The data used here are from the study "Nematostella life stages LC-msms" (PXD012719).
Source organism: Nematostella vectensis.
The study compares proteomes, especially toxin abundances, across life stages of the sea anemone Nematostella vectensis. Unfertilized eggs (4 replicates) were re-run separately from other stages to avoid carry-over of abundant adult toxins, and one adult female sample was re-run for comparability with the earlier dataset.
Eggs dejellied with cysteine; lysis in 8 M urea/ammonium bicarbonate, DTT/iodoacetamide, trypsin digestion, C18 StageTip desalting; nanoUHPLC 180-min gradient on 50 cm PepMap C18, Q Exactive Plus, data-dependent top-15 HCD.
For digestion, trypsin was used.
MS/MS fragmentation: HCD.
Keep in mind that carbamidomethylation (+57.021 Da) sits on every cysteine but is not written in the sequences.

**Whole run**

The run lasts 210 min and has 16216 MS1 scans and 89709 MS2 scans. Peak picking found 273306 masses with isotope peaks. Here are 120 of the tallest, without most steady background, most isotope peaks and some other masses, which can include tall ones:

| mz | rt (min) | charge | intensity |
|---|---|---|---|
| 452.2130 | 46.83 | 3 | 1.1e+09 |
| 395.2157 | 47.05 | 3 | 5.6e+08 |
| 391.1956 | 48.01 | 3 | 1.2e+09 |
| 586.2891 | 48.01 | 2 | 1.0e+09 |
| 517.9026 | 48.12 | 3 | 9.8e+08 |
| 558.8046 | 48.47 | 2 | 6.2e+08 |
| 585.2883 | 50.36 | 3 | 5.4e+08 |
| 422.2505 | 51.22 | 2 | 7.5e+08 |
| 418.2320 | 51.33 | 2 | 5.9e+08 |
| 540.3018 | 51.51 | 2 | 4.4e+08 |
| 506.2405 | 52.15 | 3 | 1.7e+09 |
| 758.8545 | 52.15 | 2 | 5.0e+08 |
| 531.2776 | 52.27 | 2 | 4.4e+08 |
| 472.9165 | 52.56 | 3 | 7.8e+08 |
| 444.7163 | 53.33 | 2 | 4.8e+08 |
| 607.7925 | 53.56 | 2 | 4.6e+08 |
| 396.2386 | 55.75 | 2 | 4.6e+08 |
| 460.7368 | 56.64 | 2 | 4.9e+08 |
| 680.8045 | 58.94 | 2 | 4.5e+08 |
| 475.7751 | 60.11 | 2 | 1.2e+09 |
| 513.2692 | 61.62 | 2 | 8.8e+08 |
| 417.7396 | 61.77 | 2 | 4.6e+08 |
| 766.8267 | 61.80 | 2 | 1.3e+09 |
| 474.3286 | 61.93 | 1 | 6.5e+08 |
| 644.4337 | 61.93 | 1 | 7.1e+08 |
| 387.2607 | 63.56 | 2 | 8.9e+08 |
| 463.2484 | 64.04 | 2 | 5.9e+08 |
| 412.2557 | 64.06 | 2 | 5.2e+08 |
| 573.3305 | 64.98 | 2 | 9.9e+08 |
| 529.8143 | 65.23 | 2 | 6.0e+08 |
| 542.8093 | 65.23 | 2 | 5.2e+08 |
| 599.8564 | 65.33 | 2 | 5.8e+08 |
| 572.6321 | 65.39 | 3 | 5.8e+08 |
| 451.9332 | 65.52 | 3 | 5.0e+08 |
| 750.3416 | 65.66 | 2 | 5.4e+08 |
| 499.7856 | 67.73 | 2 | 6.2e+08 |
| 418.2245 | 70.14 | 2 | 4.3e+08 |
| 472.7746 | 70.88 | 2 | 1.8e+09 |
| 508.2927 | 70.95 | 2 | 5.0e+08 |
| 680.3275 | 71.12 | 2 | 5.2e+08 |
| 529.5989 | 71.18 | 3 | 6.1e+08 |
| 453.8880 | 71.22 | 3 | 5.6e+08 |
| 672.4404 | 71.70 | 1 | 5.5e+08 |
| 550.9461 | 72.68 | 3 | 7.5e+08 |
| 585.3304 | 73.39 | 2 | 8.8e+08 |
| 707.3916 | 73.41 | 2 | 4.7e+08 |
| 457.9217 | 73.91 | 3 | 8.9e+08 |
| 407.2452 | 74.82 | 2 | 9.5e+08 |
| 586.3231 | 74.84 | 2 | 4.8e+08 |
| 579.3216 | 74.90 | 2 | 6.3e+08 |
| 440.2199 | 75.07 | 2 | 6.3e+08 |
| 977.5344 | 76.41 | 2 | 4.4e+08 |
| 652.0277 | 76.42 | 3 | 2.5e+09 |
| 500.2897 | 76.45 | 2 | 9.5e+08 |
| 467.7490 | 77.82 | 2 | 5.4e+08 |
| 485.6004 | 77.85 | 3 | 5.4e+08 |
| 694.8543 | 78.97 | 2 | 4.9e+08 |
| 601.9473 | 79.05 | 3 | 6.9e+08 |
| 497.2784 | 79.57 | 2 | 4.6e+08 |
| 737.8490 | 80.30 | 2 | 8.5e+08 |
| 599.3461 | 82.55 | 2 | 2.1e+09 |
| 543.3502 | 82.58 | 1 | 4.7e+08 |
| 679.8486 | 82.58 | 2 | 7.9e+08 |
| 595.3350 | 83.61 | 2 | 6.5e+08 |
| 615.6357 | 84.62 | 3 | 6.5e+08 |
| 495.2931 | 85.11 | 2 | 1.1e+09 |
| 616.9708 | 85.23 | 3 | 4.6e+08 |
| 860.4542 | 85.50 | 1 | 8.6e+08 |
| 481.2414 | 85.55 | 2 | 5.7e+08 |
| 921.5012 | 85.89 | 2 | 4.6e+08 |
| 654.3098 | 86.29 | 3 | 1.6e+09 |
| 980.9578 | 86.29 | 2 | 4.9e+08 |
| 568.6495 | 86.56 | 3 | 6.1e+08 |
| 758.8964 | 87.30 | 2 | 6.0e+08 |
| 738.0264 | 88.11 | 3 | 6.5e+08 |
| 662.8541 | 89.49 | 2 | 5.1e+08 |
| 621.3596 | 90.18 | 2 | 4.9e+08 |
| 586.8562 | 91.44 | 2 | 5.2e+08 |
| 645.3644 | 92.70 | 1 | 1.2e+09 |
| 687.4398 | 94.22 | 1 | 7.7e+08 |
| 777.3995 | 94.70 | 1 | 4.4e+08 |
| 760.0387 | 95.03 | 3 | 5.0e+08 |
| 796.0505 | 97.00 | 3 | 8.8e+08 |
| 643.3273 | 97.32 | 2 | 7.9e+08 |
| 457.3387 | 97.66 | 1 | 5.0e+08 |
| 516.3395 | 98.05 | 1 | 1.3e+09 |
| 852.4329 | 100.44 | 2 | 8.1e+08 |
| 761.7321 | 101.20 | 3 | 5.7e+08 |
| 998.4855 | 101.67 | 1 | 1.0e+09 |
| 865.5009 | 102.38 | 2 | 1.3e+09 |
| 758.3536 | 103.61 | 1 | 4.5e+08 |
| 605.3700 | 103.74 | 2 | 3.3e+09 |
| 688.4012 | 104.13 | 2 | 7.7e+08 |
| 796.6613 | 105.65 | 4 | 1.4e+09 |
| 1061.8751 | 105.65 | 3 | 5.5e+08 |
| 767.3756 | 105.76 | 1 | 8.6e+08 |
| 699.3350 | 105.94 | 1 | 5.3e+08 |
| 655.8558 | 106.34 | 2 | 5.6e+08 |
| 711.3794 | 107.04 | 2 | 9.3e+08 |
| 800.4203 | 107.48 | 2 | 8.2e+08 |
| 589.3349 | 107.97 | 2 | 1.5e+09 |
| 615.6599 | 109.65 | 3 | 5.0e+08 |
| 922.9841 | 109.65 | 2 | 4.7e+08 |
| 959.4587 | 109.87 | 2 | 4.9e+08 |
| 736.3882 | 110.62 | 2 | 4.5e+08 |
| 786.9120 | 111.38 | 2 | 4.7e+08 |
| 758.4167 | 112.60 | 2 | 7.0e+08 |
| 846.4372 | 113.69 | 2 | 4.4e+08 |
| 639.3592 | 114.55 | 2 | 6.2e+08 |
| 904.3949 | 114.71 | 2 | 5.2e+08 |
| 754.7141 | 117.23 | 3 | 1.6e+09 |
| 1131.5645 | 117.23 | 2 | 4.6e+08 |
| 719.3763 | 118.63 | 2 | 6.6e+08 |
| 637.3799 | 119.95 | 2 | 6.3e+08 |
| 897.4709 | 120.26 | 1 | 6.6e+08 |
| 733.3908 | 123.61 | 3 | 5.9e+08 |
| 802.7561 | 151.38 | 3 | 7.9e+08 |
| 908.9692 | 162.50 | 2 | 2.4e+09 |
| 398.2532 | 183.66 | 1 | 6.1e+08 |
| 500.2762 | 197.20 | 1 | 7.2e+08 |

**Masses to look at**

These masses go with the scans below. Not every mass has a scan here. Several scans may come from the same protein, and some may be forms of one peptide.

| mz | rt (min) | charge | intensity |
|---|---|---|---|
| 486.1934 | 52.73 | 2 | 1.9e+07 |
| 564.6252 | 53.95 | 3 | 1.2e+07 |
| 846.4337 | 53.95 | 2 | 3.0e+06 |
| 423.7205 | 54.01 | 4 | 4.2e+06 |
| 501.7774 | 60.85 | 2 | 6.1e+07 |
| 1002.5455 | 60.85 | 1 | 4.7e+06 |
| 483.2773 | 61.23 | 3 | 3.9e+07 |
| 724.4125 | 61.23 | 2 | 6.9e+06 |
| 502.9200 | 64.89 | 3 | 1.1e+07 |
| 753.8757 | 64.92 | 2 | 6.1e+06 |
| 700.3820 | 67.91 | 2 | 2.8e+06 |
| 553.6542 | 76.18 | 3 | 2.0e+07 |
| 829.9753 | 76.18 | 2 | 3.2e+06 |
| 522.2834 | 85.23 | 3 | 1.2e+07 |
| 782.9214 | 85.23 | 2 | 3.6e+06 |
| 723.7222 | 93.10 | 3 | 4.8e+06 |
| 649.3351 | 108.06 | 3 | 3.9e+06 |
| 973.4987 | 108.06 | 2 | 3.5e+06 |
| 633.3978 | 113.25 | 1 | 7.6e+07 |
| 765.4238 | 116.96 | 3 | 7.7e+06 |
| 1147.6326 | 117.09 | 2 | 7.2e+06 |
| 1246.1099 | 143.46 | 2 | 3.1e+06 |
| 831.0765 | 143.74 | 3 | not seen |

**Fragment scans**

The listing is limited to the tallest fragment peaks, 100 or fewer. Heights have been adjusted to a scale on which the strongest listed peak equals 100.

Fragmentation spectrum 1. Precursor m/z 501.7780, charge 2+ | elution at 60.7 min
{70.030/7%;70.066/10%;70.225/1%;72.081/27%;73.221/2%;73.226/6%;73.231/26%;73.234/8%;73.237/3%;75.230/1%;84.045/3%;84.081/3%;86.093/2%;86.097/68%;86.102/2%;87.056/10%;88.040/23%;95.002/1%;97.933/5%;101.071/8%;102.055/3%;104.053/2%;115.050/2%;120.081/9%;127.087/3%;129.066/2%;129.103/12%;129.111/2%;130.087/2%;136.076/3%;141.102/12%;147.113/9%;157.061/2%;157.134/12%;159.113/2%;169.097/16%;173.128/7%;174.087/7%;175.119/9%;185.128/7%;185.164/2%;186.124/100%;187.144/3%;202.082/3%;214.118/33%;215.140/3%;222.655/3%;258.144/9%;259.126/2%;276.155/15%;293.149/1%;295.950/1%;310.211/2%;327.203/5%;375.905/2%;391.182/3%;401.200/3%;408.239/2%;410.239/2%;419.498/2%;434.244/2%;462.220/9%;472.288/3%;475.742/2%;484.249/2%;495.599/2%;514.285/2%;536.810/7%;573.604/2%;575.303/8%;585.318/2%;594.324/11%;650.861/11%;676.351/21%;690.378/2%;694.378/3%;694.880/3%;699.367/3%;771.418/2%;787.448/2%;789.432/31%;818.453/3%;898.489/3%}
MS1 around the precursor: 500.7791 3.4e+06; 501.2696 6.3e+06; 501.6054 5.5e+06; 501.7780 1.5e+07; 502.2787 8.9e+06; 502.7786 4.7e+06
Explained peaks: 147.113 y1 +K; 276.155 y2 +E; 391.182 y3 +D; 462.220 y4 +A; 575.303 y5 +I; 676.351 y6 +T; 789.432 y7 +L; 214.118 b2 +NV; 327.203 b3 +L; 129.103 y1-H2O; 130.087 y1-NH3; 258.144 y2-H2O; 259.126 y2-NH3; 771.418 y7-H2O; 410.239 b4-H2O; 87.056 a1; 186.124 a2; 157.134 int. IA-CO; 185.128 int. IA; 187.144 int. LT-CO; 215.140 int. LT; 401.200 int. TIAD; 72.081 imm. V; 84.045 imm. E-H2O; 84.081 imm. K-NH3; 86.097 imm. L/I; 88.040 imm. D; 102.055 imm. E
First choice: NVLTIADEK, probability 99%
From: Macro domain-containing protein (NEMVEDRAFT_v1g201589, A7RST0)

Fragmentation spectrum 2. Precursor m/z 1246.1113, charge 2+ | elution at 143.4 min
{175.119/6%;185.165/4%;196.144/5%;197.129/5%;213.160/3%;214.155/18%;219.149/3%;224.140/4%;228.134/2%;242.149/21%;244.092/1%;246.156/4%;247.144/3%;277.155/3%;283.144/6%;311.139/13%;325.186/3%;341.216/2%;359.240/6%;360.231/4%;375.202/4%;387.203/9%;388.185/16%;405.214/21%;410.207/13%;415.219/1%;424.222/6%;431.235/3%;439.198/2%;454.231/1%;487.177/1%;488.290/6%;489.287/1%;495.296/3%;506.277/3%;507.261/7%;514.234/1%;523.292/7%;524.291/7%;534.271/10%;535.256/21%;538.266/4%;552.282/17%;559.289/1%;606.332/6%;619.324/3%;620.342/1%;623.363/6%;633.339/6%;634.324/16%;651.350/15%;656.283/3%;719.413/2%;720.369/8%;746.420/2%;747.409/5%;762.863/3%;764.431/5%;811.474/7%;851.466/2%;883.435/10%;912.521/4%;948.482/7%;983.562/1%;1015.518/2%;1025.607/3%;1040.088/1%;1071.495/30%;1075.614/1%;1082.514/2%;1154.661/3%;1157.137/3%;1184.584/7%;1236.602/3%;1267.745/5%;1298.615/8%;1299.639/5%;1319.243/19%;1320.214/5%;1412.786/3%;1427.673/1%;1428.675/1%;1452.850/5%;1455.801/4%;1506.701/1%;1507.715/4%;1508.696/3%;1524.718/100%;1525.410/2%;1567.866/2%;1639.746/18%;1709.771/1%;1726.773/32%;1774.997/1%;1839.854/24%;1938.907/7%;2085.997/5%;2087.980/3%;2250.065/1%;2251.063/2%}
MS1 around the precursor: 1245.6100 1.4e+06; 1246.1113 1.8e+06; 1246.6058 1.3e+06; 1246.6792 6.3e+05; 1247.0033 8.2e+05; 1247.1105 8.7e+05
Explained peaks: 175.119 y1 +R; 246.156 y2 +A; 359.240 y3 +L; 619.324 y5 +ME; 720.369 y6 +T; 883.435 y7 +Y; 1071.495 y9 +GM; 1184.584 y10 +I; 1298.615 y11 +N; 1427.673 y12 +E; 1524.718 y13 +P; 762.863 y13(2+); 1639.746 y14 +D; 1726.773 y15 +S; 1839.854 y16 +L; 2085.997 y18 +FV; 242.149 b2 +QI; 405.214 b3 +Y; 552.282 b4 +F; 651.350 b5 +V; 764.431 b6 +L; 851.466 b7 +S; 1506.701 y13-H2O; 224.140 b2-H2O; 387.203 b3-H2O; 388.185 b3-NH3; 534.271 b4-H2O; 535.256 b4-NH3; 633.339 b5-H2O; 634.324 b5-NH3; 746.420 b6-H2O; 747.409 b6-NH3; 948.482 b8-H2O; 214.155 a2; 1236.602 parent-H2O(2+); 185.165 int. VL-CO; 213.160 int. VL; 219.149 int. FV-CO; 228.134 int. NI; 244.092 int. EN; 247.144 int. FV; 277.155 int. IY; 283.144 int. YF-CO; 311.139 int. YF; 360.231 int. FVL; 410.207 int. YFV; 415.219 int. VLSD; 424.222 int. IYF; 454.231 int. PENI; 523.292 int. IYFV; 524.291 int. IYFV iso1; 1428.675 y12 iso1; 1507.715 y13-H2O iso1
First choice: QIYFVLSDPENIGMYTMELAR selected as M+1, probability 99%
From: Macro domain-containing protein (NEMVEDRAFT_v1g201589, A7RST0)

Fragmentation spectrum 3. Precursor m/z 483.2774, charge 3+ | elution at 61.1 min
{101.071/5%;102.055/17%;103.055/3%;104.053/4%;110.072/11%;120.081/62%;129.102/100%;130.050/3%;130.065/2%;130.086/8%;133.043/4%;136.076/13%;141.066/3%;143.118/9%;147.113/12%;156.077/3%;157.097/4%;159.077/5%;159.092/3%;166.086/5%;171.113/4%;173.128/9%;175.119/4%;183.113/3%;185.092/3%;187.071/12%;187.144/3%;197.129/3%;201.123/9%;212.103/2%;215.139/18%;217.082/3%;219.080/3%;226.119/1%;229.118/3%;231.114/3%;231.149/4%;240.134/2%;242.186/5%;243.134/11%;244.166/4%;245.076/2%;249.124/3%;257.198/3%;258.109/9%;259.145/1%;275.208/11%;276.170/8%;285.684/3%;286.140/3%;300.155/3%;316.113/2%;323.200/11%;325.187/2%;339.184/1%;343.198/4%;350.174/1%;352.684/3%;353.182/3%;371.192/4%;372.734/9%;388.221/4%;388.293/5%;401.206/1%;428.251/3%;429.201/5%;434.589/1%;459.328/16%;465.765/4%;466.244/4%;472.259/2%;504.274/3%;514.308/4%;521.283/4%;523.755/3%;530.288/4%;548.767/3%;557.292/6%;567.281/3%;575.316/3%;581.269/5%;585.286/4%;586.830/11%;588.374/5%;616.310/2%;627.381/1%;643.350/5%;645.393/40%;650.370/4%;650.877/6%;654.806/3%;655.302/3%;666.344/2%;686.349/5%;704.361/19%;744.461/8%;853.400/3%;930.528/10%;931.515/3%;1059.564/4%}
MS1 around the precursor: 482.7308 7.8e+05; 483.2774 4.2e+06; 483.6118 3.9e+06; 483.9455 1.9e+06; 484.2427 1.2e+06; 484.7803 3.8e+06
Explained peaks: 147.113 y1 +K; 275.208 y2 +K; 388.293 y3 +L; 459.328 y4 +A; 588.374 y5 +E; 645.393 y6 +G; 323.200 y6(2+); 744.461 y7 +V; 372.734 y7(2+); 930.528 y9 +GE; 465.765 y9(2+); 1059.564 y10 +E; 530.288 y10(2+); 586.830 y11(2+) +L; 650.877 y12(2+) +K; 276.170 b2 +FK; 575.316 b5 +LEG; 704.361 b6 +E; 352.684 b6(2+); 129.102 y1-H2O; 130.086 y1-NH3; 257.198 y2-H2O; 285.684 y5-H2O(2+); 627.381 y6-H2O; 428.251 y8-H2O(2+); 521.283 y10-H2O(2+); 259.145 b2-NH3; 686.349 b6-H2O; 258.109 int. GEA; 286.140 int. GEV; 300.155 int. LEG; 316.113 int. EGE; 371.192 int. GEAL; 102.055 imm. E; 120.081 imm. F
First choice: FKLEGEVGEALKK, probability 99%
From: Macro domain-containing protein (NEMVEDRAFT_v1g201589, A7RST0)

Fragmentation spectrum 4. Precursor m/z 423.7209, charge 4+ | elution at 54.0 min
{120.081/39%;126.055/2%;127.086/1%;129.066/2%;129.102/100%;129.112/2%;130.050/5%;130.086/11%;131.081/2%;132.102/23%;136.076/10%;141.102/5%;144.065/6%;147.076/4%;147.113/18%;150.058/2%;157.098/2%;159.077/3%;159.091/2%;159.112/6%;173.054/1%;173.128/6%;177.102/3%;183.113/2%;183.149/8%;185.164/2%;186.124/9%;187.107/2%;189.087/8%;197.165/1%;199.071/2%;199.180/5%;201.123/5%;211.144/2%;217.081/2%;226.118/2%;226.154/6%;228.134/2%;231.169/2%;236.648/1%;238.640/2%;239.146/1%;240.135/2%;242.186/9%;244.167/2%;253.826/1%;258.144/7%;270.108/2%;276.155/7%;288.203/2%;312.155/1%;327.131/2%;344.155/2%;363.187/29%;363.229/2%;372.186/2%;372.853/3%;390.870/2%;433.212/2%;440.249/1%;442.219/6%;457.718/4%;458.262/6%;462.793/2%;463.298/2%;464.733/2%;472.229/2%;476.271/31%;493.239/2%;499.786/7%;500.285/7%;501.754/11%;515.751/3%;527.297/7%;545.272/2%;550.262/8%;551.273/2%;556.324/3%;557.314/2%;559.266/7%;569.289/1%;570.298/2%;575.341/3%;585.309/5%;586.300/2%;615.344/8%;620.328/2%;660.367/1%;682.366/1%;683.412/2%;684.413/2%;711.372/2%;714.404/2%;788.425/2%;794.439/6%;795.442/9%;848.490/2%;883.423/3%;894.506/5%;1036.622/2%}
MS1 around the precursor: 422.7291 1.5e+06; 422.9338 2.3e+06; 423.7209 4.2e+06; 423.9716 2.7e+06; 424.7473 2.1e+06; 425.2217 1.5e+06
Explained peaks: 147.113 y1 +K; 276.155 y2 +E; 363.187 y3 +S; 476.271 y4 +L; 238.640 y4(2+); 575.341 y5 +V; 186.124 b2 +GK; 372.186 b4 +AD; 500.285 b5 +K; 711.372 b8 +GPG; 883.423 b10 +DG; 442.219 b10(2+); 515.751 b11(2+) +F; 559.266 b12(2+) +S; 129.102 y1-H2O; 130.086 y1-NH3; 258.144 y2-H2O; 458.262 y4-H2O; 240.135 b3-NH3; 120.081 b3-H2O(2+); 433.212 b10-H2O(2+); 550.262 b12-H2O(2+); 270.108 int. PGD; 327.131 int. GPGD
First choice: GKADKGPGDGFSVLSEK, probability 99%
From: Macro domain-containing protein (NEMVEDRAFT_v1g201589, A7RST0)

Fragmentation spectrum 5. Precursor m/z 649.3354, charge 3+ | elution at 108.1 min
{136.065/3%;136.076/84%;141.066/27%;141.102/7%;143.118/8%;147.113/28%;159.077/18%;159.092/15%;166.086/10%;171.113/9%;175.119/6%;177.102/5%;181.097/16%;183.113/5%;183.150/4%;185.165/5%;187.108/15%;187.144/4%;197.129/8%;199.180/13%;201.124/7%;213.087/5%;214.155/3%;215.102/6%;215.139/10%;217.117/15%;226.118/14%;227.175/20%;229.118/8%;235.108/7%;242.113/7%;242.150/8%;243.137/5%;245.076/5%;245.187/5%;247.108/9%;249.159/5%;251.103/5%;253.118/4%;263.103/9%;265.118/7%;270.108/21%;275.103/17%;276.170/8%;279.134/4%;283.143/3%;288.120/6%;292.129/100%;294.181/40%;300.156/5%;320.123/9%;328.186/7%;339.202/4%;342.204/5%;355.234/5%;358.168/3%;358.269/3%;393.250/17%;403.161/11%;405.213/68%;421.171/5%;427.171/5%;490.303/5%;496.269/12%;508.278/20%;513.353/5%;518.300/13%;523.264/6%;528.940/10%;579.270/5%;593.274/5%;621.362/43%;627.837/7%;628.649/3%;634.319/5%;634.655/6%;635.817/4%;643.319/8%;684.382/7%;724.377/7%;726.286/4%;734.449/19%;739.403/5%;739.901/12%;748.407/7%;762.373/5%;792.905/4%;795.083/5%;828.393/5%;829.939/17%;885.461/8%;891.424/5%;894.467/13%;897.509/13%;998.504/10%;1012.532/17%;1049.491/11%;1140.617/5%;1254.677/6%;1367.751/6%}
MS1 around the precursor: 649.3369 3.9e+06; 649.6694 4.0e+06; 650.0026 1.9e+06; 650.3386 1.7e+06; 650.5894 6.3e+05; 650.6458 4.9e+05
Explained peaks: 147.113 y1 +K; 294.181 y2 +F; 393.250 y3 +V; 197.129 y3(2+); 508.278 y4 +D; 621.362 y5 +L; 734.449 y6 +I; 897.509 y7 +Y; 1012.532 y8 +D; 1140.617 y9 +K; 1254.677 y10 +N; 627.837 y10(2+); 1367.751 y11 +L; 684.382 y11(2+); 748.407 y12(2+) +Q; 829.939 y13(2+) +Y; 894.467 y14(2+) +E; 159.077 b2 +GT; 288.120 b3 +E; 1049.491 b9; 276.170 y2-H2O; 739.403 y12-H2O(2+); 739.901 y12-NH3(2+); 885.461 y14-H2O(2+); 141.066 b2-H2O; 270.108 b3-H2O; 643.319 parent-H2O(3+); 187.108 int. DV-CO; 199.180 int. IL-CO; 201.124 int. LD-CO; 214.155 int. QL-CO; 215.102 int. DV; 227.175 int. IL; 229.118 int. LD; 242.150 int. QL; 292.129 int. YQ; 328.186 int. LDV; 342.204 int. ILD; 403.161 int. EYQ-H2O; 405.213 int. YQL; 421.171 int. EYQ; 136.076 imm. Y
First choice: GTEYQLNKDYILDVFK, probability 99%
From: Tyrosine--tRNA ligase (NEMVEDRAFT_v1g217910, A7SV20)

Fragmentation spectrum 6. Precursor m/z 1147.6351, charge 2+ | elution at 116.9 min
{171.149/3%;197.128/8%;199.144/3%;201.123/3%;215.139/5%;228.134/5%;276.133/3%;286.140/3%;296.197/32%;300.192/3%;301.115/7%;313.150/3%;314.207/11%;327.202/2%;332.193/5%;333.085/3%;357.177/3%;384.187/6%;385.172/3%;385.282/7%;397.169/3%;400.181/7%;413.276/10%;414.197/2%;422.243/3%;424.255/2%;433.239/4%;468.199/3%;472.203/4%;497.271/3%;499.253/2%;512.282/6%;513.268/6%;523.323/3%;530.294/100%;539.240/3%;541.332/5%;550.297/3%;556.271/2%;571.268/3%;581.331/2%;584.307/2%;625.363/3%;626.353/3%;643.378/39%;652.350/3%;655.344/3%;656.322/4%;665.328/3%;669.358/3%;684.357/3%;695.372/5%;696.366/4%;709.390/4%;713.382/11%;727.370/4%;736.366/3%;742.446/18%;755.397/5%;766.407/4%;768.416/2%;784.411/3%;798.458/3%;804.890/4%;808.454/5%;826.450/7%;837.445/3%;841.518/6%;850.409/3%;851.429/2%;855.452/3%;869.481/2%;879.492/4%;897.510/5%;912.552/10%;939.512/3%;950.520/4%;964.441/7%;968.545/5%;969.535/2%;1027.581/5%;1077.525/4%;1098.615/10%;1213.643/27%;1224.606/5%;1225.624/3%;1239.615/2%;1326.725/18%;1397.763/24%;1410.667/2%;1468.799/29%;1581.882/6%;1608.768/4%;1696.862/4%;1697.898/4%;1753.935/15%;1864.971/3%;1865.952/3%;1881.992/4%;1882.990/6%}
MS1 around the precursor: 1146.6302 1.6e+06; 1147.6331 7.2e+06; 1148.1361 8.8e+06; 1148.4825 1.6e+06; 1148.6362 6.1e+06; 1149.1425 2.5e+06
Explained peaks: 332.193 y3 +NAK; 433.239 y4 +T; 530.294 y5 +P; 643.378 y6 +L; 742.446 y7 +V; 841.518 y8 +V; 912.552 y9 +A; 1027.581 y10 +D; 1098.615 y11 +A; 1213.643 y12 +D; 1326.725 y13 +I; 1397.763 y14 +A; 1468.799 y15 +A; 1581.882 y16 +I; 1753.935 y18 +GD; 1881.992 y19 +Q; 215.139 b2 +LT; 314.207 b3 +V; 413.276 b4 +V; 541.332 b5 +Q; 713.382 b7 +GD; 897.510 b9 +IA; 968.545 b10 +A; 201.123 y2-NH3; 512.282 y5-H2O; 513.268 y5-NH3; 625.363 y6-H2O; 626.353 y6-NH3; 1864.971 y19-NH3; 197.128 b2-H2O; 296.197 b3-H2O; 523.323 b5-H2O; 581.331 b6-NH3; 695.372 b7-H2O; 808.454 b8-H2O; 879.492 b9-H2O; 385.282 a4; 171.149 int. VV-CO; 199.144 int. VV; 228.134 int. VQ; 286.140 int. GDI; 300.192 int. TVV; 301.115 int. QGD; 313.150 int. PTN; 327.202 int. VVQ; 357.177 int. GDIA; 384.187 int. PTNA; 400.181 int. VQGD; 414.197 int. QGDI; 1882.990 y19 iso1
First choice: LTVVQGDIAAIDADAVVLPTNAK, probability 99%
From: Macro domain-containing protein (NEMVEDRAFT_v1g201589, A7RST0)
Looks chimeric with: GLCGDMNGEQYDEFQSPTGEFLNNADQFQK (3+), giving 422.243 y3; 550.297 y4; 665.328 y5; 736.366 y6; 850.409 y7; 1077.525 y9; 1224.606 y10; 1410.667 y12; 1608.768 y14

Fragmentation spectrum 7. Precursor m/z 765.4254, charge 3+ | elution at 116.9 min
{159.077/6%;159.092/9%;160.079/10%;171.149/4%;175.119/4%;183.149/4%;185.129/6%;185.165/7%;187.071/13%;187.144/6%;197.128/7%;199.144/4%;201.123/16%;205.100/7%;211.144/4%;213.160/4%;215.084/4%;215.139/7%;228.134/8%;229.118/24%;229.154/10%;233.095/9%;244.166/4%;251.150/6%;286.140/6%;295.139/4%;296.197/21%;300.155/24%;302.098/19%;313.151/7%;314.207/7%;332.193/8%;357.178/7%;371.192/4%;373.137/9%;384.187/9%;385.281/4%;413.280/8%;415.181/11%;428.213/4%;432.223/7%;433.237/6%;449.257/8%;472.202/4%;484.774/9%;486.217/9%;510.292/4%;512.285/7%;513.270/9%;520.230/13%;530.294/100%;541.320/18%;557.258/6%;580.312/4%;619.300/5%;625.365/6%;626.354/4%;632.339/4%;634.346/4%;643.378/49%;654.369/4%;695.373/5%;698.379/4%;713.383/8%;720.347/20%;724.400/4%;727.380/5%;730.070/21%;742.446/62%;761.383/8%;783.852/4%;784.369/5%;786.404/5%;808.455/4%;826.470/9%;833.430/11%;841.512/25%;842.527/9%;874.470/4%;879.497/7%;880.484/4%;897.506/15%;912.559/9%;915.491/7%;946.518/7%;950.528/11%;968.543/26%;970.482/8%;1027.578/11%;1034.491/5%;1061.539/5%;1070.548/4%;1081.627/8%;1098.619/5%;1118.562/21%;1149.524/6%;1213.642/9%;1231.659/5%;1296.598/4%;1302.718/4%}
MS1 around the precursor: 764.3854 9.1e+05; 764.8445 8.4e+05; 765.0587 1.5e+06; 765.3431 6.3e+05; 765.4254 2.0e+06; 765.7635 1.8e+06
The same neutral mass as scan 6, in a different charge state and at about the same time. The peaks in common include scan 6's y5, y6, y7, y8, y9, y10, y11 and y12.
Explained peaks: 332.193 y3 +NAK; 433.237 y4 +T; 530.294 y5 +P; 643.378 y6 +L; 742.446 y7 +V; 841.512 y8 +V; 912.559 y9 +A; 1027.578 y10 +D; 1098.619 y11 +A; 1213.642 y12 +D; 215.139 b2 +LT; 314.207 b3 +V; 413.280 b4 +V; 713.383 b7 +QGD; 826.470 b8 +I; 897.506 b9 +A; 968.543 b10 +A; 1081.627 b11 +I; 201.123 y2-NH3; 512.285 y5-H2O; 513.270 y5-NH3; 625.365 y6-H2O; 626.354 y6-NH3; 197.128 b2-H2O; 296.197 b3-H2O; 695.373 b7-H2O; 808.455 b8-H2O; 879.497 b9-H2O; 880.484 b9-NH3; 950.528 b10-H2O; 187.144 a2; 385.281 a4; 159.077 int. DA-CO; 171.149 int. VV-CO; 183.149 int. LP-CO; 185.129 int. IA; 185.165 int. VL-CO; 187.071 int. DA; 199.144 int. VV; 211.144 int. LP; 213.160 int. VL; 228.134 int. VQ; 229.118 int. DI; 286.140 int. GDI; 295.139 int. PTN-H2O; 300.155 int. DIA; 302.098 int. DAD; 313.151 int. PTN; 357.178 int. GDIA; 371.192 int. DIAA; 373.137 int. DADA; 384.187 int. PTNA; 415.181 int. IDAD
First choice: LTVVQGDIAAIDADAVVLPTNAK, probability 99%
From: Macro domain-containing protein (NEMVEDRAFT_v1g201589, A7RST0)

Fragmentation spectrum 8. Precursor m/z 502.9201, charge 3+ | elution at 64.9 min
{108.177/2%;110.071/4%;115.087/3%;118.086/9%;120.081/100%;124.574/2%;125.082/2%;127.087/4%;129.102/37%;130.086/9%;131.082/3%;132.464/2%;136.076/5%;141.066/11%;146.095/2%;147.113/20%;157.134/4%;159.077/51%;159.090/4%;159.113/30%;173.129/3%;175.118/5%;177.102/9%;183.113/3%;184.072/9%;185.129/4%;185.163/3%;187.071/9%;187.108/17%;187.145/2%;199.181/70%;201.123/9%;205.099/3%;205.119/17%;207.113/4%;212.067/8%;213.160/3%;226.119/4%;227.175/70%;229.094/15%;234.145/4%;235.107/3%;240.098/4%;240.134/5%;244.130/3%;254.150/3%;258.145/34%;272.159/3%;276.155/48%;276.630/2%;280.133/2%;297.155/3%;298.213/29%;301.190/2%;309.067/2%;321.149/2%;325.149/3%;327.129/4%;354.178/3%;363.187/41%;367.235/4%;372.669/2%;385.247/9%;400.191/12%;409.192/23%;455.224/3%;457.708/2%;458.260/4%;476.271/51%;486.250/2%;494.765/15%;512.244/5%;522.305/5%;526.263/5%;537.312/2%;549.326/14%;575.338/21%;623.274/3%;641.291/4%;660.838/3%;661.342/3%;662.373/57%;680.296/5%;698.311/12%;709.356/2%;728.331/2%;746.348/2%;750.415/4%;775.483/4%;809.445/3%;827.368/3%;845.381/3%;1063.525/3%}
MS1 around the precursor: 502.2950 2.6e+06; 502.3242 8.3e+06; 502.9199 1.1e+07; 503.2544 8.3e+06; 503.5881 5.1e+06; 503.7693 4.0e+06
Against scan 4, this peptide measures about 185.12 Da lighter. The peaks in common include that scan's y1, y2, y3, y4 and y5. Moved by the same mass: scan 4's b4 to 187.071 (b2 here), b8 to 526.263 (b6 here), b10 to 698.311 (b8 here).
Explained peaks: 147.113 y1 +K; 276.155 y2 +E; 363.187 y3 +S; 476.271 y4 +L; 575.338 y5 +V; 662.373 y6 +S; 809.445 y7 +F; 660.838 y13(2+); 187.071 b2 +AD; 526.263 b6; 641.291 b7 +D; 321.149 b7(2+); 698.311 b8 +G; 845.381 b9 +F; 129.102 y1-H2O; 130.086 y1-NH3; 258.145 y2-H2O; 458.260 y4-H2O; 709.356 y14-H2O(2+); 297.155 b3-H2O; 354.178 b4-H2O; 226.119 b5-H2O(2+); 623.274 b7-H2O; 680.296 b8-H2O; 827.368 b9-H2O; 457.708 b10-H2O(2+); 159.077 a2; 159.113 int. SV-CO; 173.129 int. LS-CO; 177.102 int. GF-CO; 183.113 int. LS-H2O; 185.163 int. VL-CO; 187.108 int. SV; 201.123 int. LS; 205.099 int. GF; 207.113 int. FS-CO; 213.160 int. VL; 235.107 int. FS; 244.130 int. DK; 327.129 int. GPGD; 120.081 imm. F; 661.342 y13(2+) iso1
First choice: ADKGPGDGFSVLSEK, probability 99%
From: Macro domain-containing protein (NEMVEDRAFT_v1g201589, A7RST0)

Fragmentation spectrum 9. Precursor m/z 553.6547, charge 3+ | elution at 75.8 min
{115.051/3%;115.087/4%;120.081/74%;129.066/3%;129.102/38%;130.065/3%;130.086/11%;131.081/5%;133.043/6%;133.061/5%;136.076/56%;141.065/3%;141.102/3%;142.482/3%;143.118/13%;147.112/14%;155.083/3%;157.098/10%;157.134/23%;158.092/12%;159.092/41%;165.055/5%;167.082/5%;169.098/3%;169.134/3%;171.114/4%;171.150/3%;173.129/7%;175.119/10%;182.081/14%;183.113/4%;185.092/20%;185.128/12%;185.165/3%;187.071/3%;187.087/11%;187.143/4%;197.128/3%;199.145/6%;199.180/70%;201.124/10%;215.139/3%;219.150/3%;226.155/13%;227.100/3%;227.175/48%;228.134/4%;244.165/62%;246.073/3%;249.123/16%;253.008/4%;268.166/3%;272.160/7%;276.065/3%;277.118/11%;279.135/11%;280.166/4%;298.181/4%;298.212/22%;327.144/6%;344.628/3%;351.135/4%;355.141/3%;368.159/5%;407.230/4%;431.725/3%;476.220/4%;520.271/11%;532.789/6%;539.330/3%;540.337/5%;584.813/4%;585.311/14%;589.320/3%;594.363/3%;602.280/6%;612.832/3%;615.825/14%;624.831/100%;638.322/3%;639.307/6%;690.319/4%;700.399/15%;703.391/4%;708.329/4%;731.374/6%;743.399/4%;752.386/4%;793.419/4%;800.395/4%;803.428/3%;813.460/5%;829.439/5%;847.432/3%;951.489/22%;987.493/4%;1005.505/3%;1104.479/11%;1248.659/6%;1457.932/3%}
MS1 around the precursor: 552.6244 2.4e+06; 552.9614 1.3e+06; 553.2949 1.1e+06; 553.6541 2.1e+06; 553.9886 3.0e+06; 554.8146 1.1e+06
Explained peaks: 147.112 y1 +K; 244.165 y2 +P; 407.230 y3 +Y; 268.166 y4(2+) +K; 793.419 y7 +GSN; 951.489 y9 +GT; 532.789 y10(2+) +I; 1248.659 y12 +PS; 624.831 y12(2+); 227.175 b2 +IL; 298.212 b3 +A; 129.102 y1-H2O; 130.086 y1-NH3; 226.155 y2-H2O; 615.825 y12-H2O(2+); 199.180 a2; 143.118 int. IG-CO; 157.098 int. PS-CO; 157.134 int. LA-CO; 167.082 int. PS-H2O; 171.114 int. IG; 173.129 int. SI-CO; 183.113 int. SI-H2O; 185.092 int. PS; 185.128 int. LA; 201.124 int. SI; 272.160 int. IGT; 136.076 imm. Y
First choice: ILAIPSIGTGSNKYPK, probability 99%
From: Macro domain-containing protein (NEMVEDRAFT_v1g201589, A7RST0)

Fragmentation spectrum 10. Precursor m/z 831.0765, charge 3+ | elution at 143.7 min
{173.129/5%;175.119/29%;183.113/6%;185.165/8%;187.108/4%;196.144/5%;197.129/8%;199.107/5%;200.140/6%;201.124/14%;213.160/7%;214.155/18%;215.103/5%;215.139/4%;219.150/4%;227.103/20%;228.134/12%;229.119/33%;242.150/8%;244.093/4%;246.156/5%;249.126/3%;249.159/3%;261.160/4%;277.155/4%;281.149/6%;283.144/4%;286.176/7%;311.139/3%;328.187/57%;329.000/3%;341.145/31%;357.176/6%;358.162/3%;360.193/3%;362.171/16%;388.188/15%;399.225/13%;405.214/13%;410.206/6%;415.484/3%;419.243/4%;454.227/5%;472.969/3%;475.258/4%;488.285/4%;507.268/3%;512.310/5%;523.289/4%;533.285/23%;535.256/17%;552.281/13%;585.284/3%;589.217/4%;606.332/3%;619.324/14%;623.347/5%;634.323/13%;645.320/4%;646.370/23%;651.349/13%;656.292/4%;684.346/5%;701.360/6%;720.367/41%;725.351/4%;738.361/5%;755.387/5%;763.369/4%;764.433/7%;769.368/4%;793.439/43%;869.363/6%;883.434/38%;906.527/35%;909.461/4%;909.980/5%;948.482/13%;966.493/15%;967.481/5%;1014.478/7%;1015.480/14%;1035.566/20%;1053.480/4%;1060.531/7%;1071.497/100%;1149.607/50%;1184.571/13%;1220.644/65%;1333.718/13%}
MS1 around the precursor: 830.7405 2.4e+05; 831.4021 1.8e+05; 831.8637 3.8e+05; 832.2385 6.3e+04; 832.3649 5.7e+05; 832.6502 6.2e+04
Explained peaks: 175.119 y1 +R; 246.156 y2 +A; 488.285 y4 +EL; 619.324 y5 +M; 720.367 y6 +T; 883.434 y7 +Y; 1014.478 y8 +M; 1071.497 y9 +G; 1184.571 y10 +I; 242.150 b2 +QI; 405.214 b3 +Y; 552.281 b4 +F; 651.349 b5 +V; 764.433 b6 +L; 966.493 b8 +SD; 1053.480 y9-H2O; 388.188 b3-NH3; 535.256 b4-NH3; 634.323 b5-NH3; 948.482 b8-H2O; 214.155 a2; 341.145 int. PEN; 357.176 int. ENI; 410.206 int. YFV; 454.227 int. PENI; 523.289 int. IYFV; 1015.480 y8 iso1
First choice: QIYFVLSDPENIGMYTMELAR selected as M+1, probability 98%
From: Macro domain-containing protein (NEMVEDRAFT_v1g201589, A7RST0)

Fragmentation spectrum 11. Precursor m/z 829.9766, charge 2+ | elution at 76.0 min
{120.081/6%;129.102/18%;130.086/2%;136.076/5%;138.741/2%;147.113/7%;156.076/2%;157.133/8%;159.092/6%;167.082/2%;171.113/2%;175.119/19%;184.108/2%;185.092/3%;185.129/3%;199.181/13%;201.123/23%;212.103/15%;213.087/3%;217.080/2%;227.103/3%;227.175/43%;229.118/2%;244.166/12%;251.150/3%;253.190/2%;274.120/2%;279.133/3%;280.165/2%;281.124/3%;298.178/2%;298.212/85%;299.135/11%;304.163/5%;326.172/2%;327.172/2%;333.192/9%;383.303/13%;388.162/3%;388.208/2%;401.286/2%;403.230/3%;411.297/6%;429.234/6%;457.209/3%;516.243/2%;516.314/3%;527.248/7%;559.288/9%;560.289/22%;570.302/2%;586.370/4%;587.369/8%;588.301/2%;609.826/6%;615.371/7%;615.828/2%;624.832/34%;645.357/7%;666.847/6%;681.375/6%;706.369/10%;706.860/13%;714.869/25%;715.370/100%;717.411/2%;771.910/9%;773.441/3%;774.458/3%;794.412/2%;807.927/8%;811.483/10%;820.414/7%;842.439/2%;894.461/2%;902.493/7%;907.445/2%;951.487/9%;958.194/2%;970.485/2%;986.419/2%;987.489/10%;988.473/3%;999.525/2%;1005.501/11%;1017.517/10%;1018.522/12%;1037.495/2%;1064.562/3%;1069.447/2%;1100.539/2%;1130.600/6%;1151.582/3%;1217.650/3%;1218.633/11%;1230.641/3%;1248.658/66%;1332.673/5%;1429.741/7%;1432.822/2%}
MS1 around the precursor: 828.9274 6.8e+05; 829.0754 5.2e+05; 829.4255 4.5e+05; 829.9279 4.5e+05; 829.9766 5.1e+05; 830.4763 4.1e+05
Same neutral mass as scan 9, at another charge and at about the same time. Recurring here: that scan's b2, b3, y1, y2, y9, y12 and y12(2+).
Explained peaks: 147.113 y1 +K; 244.166 y2 +P; 894.461 y8; 951.487 y9 +G; 1248.658 y12 +PSI; 624.832 y12(2+); 681.375 y13(2+) +I; 773.441 y15(2+) +LA; 227.175 b2 +IL; 298.212 b3 +A; 411.297 b4 +I; 129.102 y1-H2O; 130.086 y1-NH3; 1230.641 y12-H2O; 615.828 y12-H2O(2+); 199.181 a2; 383.303 a4; 280.165 int. IPS-H2O; 298.178 int. IPS; 136.076 imm. Y
First choice: ILAIPSIGTGSNKYPK, probability 99%
From: Macro domain-containing protein (NEMVEDRAFT_v1g201589, A7RST0)

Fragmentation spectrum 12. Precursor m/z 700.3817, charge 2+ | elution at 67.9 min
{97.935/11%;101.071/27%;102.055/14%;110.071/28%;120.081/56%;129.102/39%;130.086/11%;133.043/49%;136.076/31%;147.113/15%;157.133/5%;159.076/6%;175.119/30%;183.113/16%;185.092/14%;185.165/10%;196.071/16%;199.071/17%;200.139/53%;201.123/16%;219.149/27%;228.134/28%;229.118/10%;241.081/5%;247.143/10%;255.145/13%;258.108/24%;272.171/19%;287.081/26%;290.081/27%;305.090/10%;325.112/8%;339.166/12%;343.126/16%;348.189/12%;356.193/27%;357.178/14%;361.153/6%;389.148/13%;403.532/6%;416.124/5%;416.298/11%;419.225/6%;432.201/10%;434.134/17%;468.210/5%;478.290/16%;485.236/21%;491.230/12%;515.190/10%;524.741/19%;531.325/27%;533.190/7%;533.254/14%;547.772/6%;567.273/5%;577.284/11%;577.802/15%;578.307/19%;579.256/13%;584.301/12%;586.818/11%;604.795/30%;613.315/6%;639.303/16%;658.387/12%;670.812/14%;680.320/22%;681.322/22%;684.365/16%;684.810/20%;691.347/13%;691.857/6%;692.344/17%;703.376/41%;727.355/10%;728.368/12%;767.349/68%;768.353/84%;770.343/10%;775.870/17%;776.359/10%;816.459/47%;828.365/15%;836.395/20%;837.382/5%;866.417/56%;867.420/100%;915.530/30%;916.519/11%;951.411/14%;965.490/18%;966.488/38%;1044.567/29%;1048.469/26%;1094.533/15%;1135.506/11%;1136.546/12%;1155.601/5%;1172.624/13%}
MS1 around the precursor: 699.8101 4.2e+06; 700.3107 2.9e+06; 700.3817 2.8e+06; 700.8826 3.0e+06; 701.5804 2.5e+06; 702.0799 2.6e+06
Explained peaks: 147.113 y1 +K; 416.298 y3 +RL; 531.325 y4 +D; 703.376 y6 +GD; 816.459 y7 +I; 915.530 y8 +V; 1044.567 y9 +E; 1172.624 y10 +Q; 586.818 y10(2+); 228.134 b2 +NL; 356.193 b3 +Q; 485.236 b4 +E; 584.301 b5 +V; 129.102 y1-H2O; 130.086 y1-NH3; 1155.601 y10-NH3; 578.307 y10-NH3(2+); 339.166 b3-NH3; 468.210 b4-NH3; 567.273 b5-NH3; 200.139 a2; 357.178 int. QEV; 101.071 imm. Q; 102.055 imm. E
First choice: NLQEVIGDDRLK, probability 99%
From: Tyrosine--tRNA ligase (NEMVEDRAFT_v1g217910, A7SV20)

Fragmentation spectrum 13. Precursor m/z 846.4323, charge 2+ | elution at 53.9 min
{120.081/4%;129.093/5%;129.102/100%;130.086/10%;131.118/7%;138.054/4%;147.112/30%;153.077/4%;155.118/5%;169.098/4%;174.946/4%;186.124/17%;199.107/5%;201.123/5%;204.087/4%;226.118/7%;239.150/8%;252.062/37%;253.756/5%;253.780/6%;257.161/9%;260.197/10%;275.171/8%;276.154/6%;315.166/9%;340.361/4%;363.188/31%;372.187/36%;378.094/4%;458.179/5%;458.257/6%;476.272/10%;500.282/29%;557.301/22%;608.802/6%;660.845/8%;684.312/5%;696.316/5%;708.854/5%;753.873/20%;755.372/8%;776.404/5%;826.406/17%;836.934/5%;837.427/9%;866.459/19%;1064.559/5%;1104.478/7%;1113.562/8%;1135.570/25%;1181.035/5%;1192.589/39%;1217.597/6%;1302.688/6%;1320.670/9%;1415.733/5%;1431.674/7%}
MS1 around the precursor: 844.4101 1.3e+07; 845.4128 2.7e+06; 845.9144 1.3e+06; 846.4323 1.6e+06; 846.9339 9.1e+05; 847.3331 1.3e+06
The same neutral mass as scan 4, in a different charge state and at about the same time. Shared peaks include scan 4's b2, b4, b5, y1, y2, y3 and y4.
Explained peaks: 147.112 y1 +K; 276.154 y2 +E; 363.188 y3 +S; 476.272 y4 +L; 866.459 y8; 1135.570 y11 +PGD; 1192.589 y12 +G; 1320.670 y13 +K; 660.845 y13(2+); 753.873 y15(2+) +AD; 186.124 b2 +GK; 257.161 b3 +A; 372.187 b4 +D; 500.282 b5 +K; 557.301 b6 +G; 826.406 b9 +PGD; 608.802 b13(2+); 708.854 b15(2+) +LS; 129.102 y1-H2O; 130.086 y1-NH3; 458.257 y4-H2O; 1302.688 y13-H2O; 169.098 b2-NH3; 239.150 b3-H2O; 837.427 parent-H2O(2+); 201.123 int. LS; 315.166 int. KAD; 120.081 imm. F
First choice: GKADKGPGDGFSVLSEK, probability 99%
From: Macro domain-containing protein (NEMVEDRAFT_v1g201589, A7RST0)

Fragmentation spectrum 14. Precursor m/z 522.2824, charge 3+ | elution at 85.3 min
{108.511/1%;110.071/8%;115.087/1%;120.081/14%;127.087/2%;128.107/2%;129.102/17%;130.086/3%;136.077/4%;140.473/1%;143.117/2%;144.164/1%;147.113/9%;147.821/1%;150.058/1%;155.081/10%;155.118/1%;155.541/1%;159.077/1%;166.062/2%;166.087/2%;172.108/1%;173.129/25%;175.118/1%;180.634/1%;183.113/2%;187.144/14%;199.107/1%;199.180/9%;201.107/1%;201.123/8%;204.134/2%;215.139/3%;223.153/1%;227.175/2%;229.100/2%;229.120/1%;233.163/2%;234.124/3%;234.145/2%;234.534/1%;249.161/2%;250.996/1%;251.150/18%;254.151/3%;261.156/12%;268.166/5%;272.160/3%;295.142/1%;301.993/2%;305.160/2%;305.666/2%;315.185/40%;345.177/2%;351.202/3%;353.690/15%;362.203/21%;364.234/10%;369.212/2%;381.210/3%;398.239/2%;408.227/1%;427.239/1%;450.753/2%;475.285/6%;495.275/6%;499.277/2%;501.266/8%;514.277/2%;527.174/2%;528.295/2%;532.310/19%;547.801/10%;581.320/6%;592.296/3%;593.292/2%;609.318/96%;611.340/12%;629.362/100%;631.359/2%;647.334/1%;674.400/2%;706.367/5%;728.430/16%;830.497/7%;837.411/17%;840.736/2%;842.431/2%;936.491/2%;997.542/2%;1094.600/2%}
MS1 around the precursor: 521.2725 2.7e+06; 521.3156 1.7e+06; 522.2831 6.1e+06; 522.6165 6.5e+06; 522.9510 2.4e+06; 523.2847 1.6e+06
Explained peaks: 147.113 y1 +K; 204.134 y2 +G; 261.156 y3 +G; 362.203 y4 +T; 475.285 y5 +L; 532.310 y6 +G; 629.362 y7 +P; 315.185 y7(2+); 728.430 y8 +V; 251.150 b2 +IH; 364.234 b3 +L; 495.275 b4 +M; 609.318 b5 +N; 305.160 b5(2+); 706.367 b6 +P; 353.690 b6(2+); 837.411 b7 +M; 129.102 y1-H2O; 130.086 y1-NH3; 345.177 y4-NH3; 592.296 b5-NH3; 223.153 a2; 581.320 a5; 127.087 int. PG-CO; 155.081 int. PG; 159.077 int. TG; 187.144 int. LT-CO; 201.107 int. PM-CO; 215.139 int. LT; 229.100 int. PM; 254.151 int. VPG; 268.166 int. PGL; 272.160 int. GLT; 369.212 int. PGLT; 110.071 imm. H
First choice: IHLMNPMVPGLTGGK, probability 99%
From: Tyrosine--tRNA ligase (NEMVEDRAFT_v1g217910, A7SV20)

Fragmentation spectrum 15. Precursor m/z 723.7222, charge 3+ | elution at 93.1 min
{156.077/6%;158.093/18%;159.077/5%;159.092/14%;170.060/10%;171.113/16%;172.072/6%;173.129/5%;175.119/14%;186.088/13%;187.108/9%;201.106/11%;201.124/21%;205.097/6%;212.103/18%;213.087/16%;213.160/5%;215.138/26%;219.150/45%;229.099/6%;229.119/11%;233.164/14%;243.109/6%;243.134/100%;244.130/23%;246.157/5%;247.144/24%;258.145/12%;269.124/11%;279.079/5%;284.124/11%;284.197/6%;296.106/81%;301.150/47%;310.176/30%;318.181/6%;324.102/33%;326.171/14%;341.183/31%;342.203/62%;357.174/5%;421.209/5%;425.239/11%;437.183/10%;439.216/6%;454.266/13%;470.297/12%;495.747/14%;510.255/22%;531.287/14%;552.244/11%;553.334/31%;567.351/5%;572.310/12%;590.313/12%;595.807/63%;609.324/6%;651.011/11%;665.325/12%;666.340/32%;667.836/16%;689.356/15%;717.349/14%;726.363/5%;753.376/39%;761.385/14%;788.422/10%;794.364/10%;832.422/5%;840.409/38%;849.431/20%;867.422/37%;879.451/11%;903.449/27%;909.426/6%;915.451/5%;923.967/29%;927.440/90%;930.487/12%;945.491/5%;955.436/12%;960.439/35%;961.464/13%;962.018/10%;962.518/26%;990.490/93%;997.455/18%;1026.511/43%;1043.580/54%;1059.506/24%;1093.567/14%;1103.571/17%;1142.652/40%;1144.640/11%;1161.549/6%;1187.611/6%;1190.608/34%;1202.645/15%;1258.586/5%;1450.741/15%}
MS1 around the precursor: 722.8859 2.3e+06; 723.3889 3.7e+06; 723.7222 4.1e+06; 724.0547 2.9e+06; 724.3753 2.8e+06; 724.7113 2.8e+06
Explained peaks: 310.176 y2 +YK; 439.216 y3 +E; 510.255 y4 +A; 609.324 y5 +V; 666.340 y6 +G; 753.376 y7 +S; 840.409 y8 +S; 927.440 y9 +S; 1026.511 y10 +V; 1450.741 y14; 247.144 b2 +VF; 590.313 b5 +ETL; 930.487 b8 +KPD; 1043.580 b9 +L; 1142.652 b10 +V; 421.209 y3-H2O; 909.426 y9-H2O; 572.310 b5-H2O; 219.150 a2; 244.130 int. SGV; 326.171 int. PDL; 341.183 int. KPD; 357.174 int. GVAE; 425.239 int. PDLV; 454.266 int. LKPD
First choice: VFETLKPDLVVSSSGVAEYK selected as M+1, probability 99%
From: Tyrosine--tRNA ligase (NEMVEDRAFT_v1g217910, A7SV20)

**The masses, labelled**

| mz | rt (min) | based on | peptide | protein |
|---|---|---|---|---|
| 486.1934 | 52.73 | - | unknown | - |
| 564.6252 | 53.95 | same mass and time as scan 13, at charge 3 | GKADKGPGDGFSVLSEK | Macro domain-containing protein (A7RST0) |
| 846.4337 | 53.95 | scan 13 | GKADKGPGDGFSVLSEK | Macro domain-containing protein (A7RST0) |
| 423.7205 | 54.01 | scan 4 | GKADKGPGDGFSVLSEK | Macro domain-containing protein (A7RST0) |
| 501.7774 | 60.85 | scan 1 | NVLTIADEK | Macro domain-containing protein (A7RST0) |
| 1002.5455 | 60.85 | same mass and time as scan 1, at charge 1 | NVLTIADEK | Macro domain-containing protein (A7RST0) |
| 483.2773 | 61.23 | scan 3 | FKLEGEVGEALKK | Macro domain-containing protein (A7RST0) |
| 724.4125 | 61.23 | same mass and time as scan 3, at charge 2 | FKLEGEVGEALKK | Macro domain-containing protein (A7RST0) |
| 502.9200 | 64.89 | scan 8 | ADKGPGDGFSVLSEK | Macro domain-containing protein (A7RST0) |
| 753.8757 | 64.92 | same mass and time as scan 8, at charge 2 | ADKGPGDGFSVLSEK | Macro domain-containing protein (A7RST0) |
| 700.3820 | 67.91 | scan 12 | NLQEVIGDDRLK | Tyrosine--tRNA ligase (A7SV20) |
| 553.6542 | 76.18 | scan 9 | ILAIPSIGTGSNKYPK | Macro domain-containing protein (A7RST0) |
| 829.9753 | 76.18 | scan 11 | ILAIPSIGTGSNKYPK | Macro domain-containing protein (A7RST0) |
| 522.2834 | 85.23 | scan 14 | IHLMNPMVPGLTGGK | Tyrosine--tRNA ligase (A7SV20) |
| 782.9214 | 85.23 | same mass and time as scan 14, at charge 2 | IHLMNPMVPGLTGGK | Tyrosine--tRNA ligase (A7SV20) |
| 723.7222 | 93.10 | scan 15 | VFETLKPDLVVSSSGVAEYK selected as M+1 | Tyrosine--tRNA ligase (A7SV20) |
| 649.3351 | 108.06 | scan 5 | GTEYQLNKDYILDVFK | Tyrosine--tRNA ligase (A7SV20) |
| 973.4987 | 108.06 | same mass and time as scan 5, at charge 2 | GTEYQLNKDYILDVFK | Tyrosine--tRNA ligase (A7SV20) |
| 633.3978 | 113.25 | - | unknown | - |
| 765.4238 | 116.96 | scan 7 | LTVVQGDIAAIDADAVVLPTNAK | Macro domain-containing protein (A7RST0) |
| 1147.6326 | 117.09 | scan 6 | LTVVQGDIAAIDADAVVLPTNAK | Macro domain-containing protein (A7RST0) |
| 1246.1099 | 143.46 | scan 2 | QIYFVLSDPENIGMYTMELAR selected as M+1 | Macro domain-containing protein (A7RST0) |
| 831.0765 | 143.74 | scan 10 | QIYFVLSDPENIGMYTMELAR selected as M+1 | Macro domain-containing protein (A7RST0) |

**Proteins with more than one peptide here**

- Scans 1, 2, 3, 4, 6, 7, 8, 9, 10, 11 and 13: 7 peptides of Macro domain-containing protein (NEMVEDRAFT_v1g201589, A7RST0). These scans cover residues 154-170, 178-213, 276-284, 288-303 and 328-348 of its 351 residues.
- Scans 5, 12, 14 and 15: 4 peptides of Tyrosine--tRNA ligase (NEMVEDRAFT_v1g217910, A7SV20). These scans cover residues 22-33, 125-140, 213-227 and 500-519 of its 540 residues.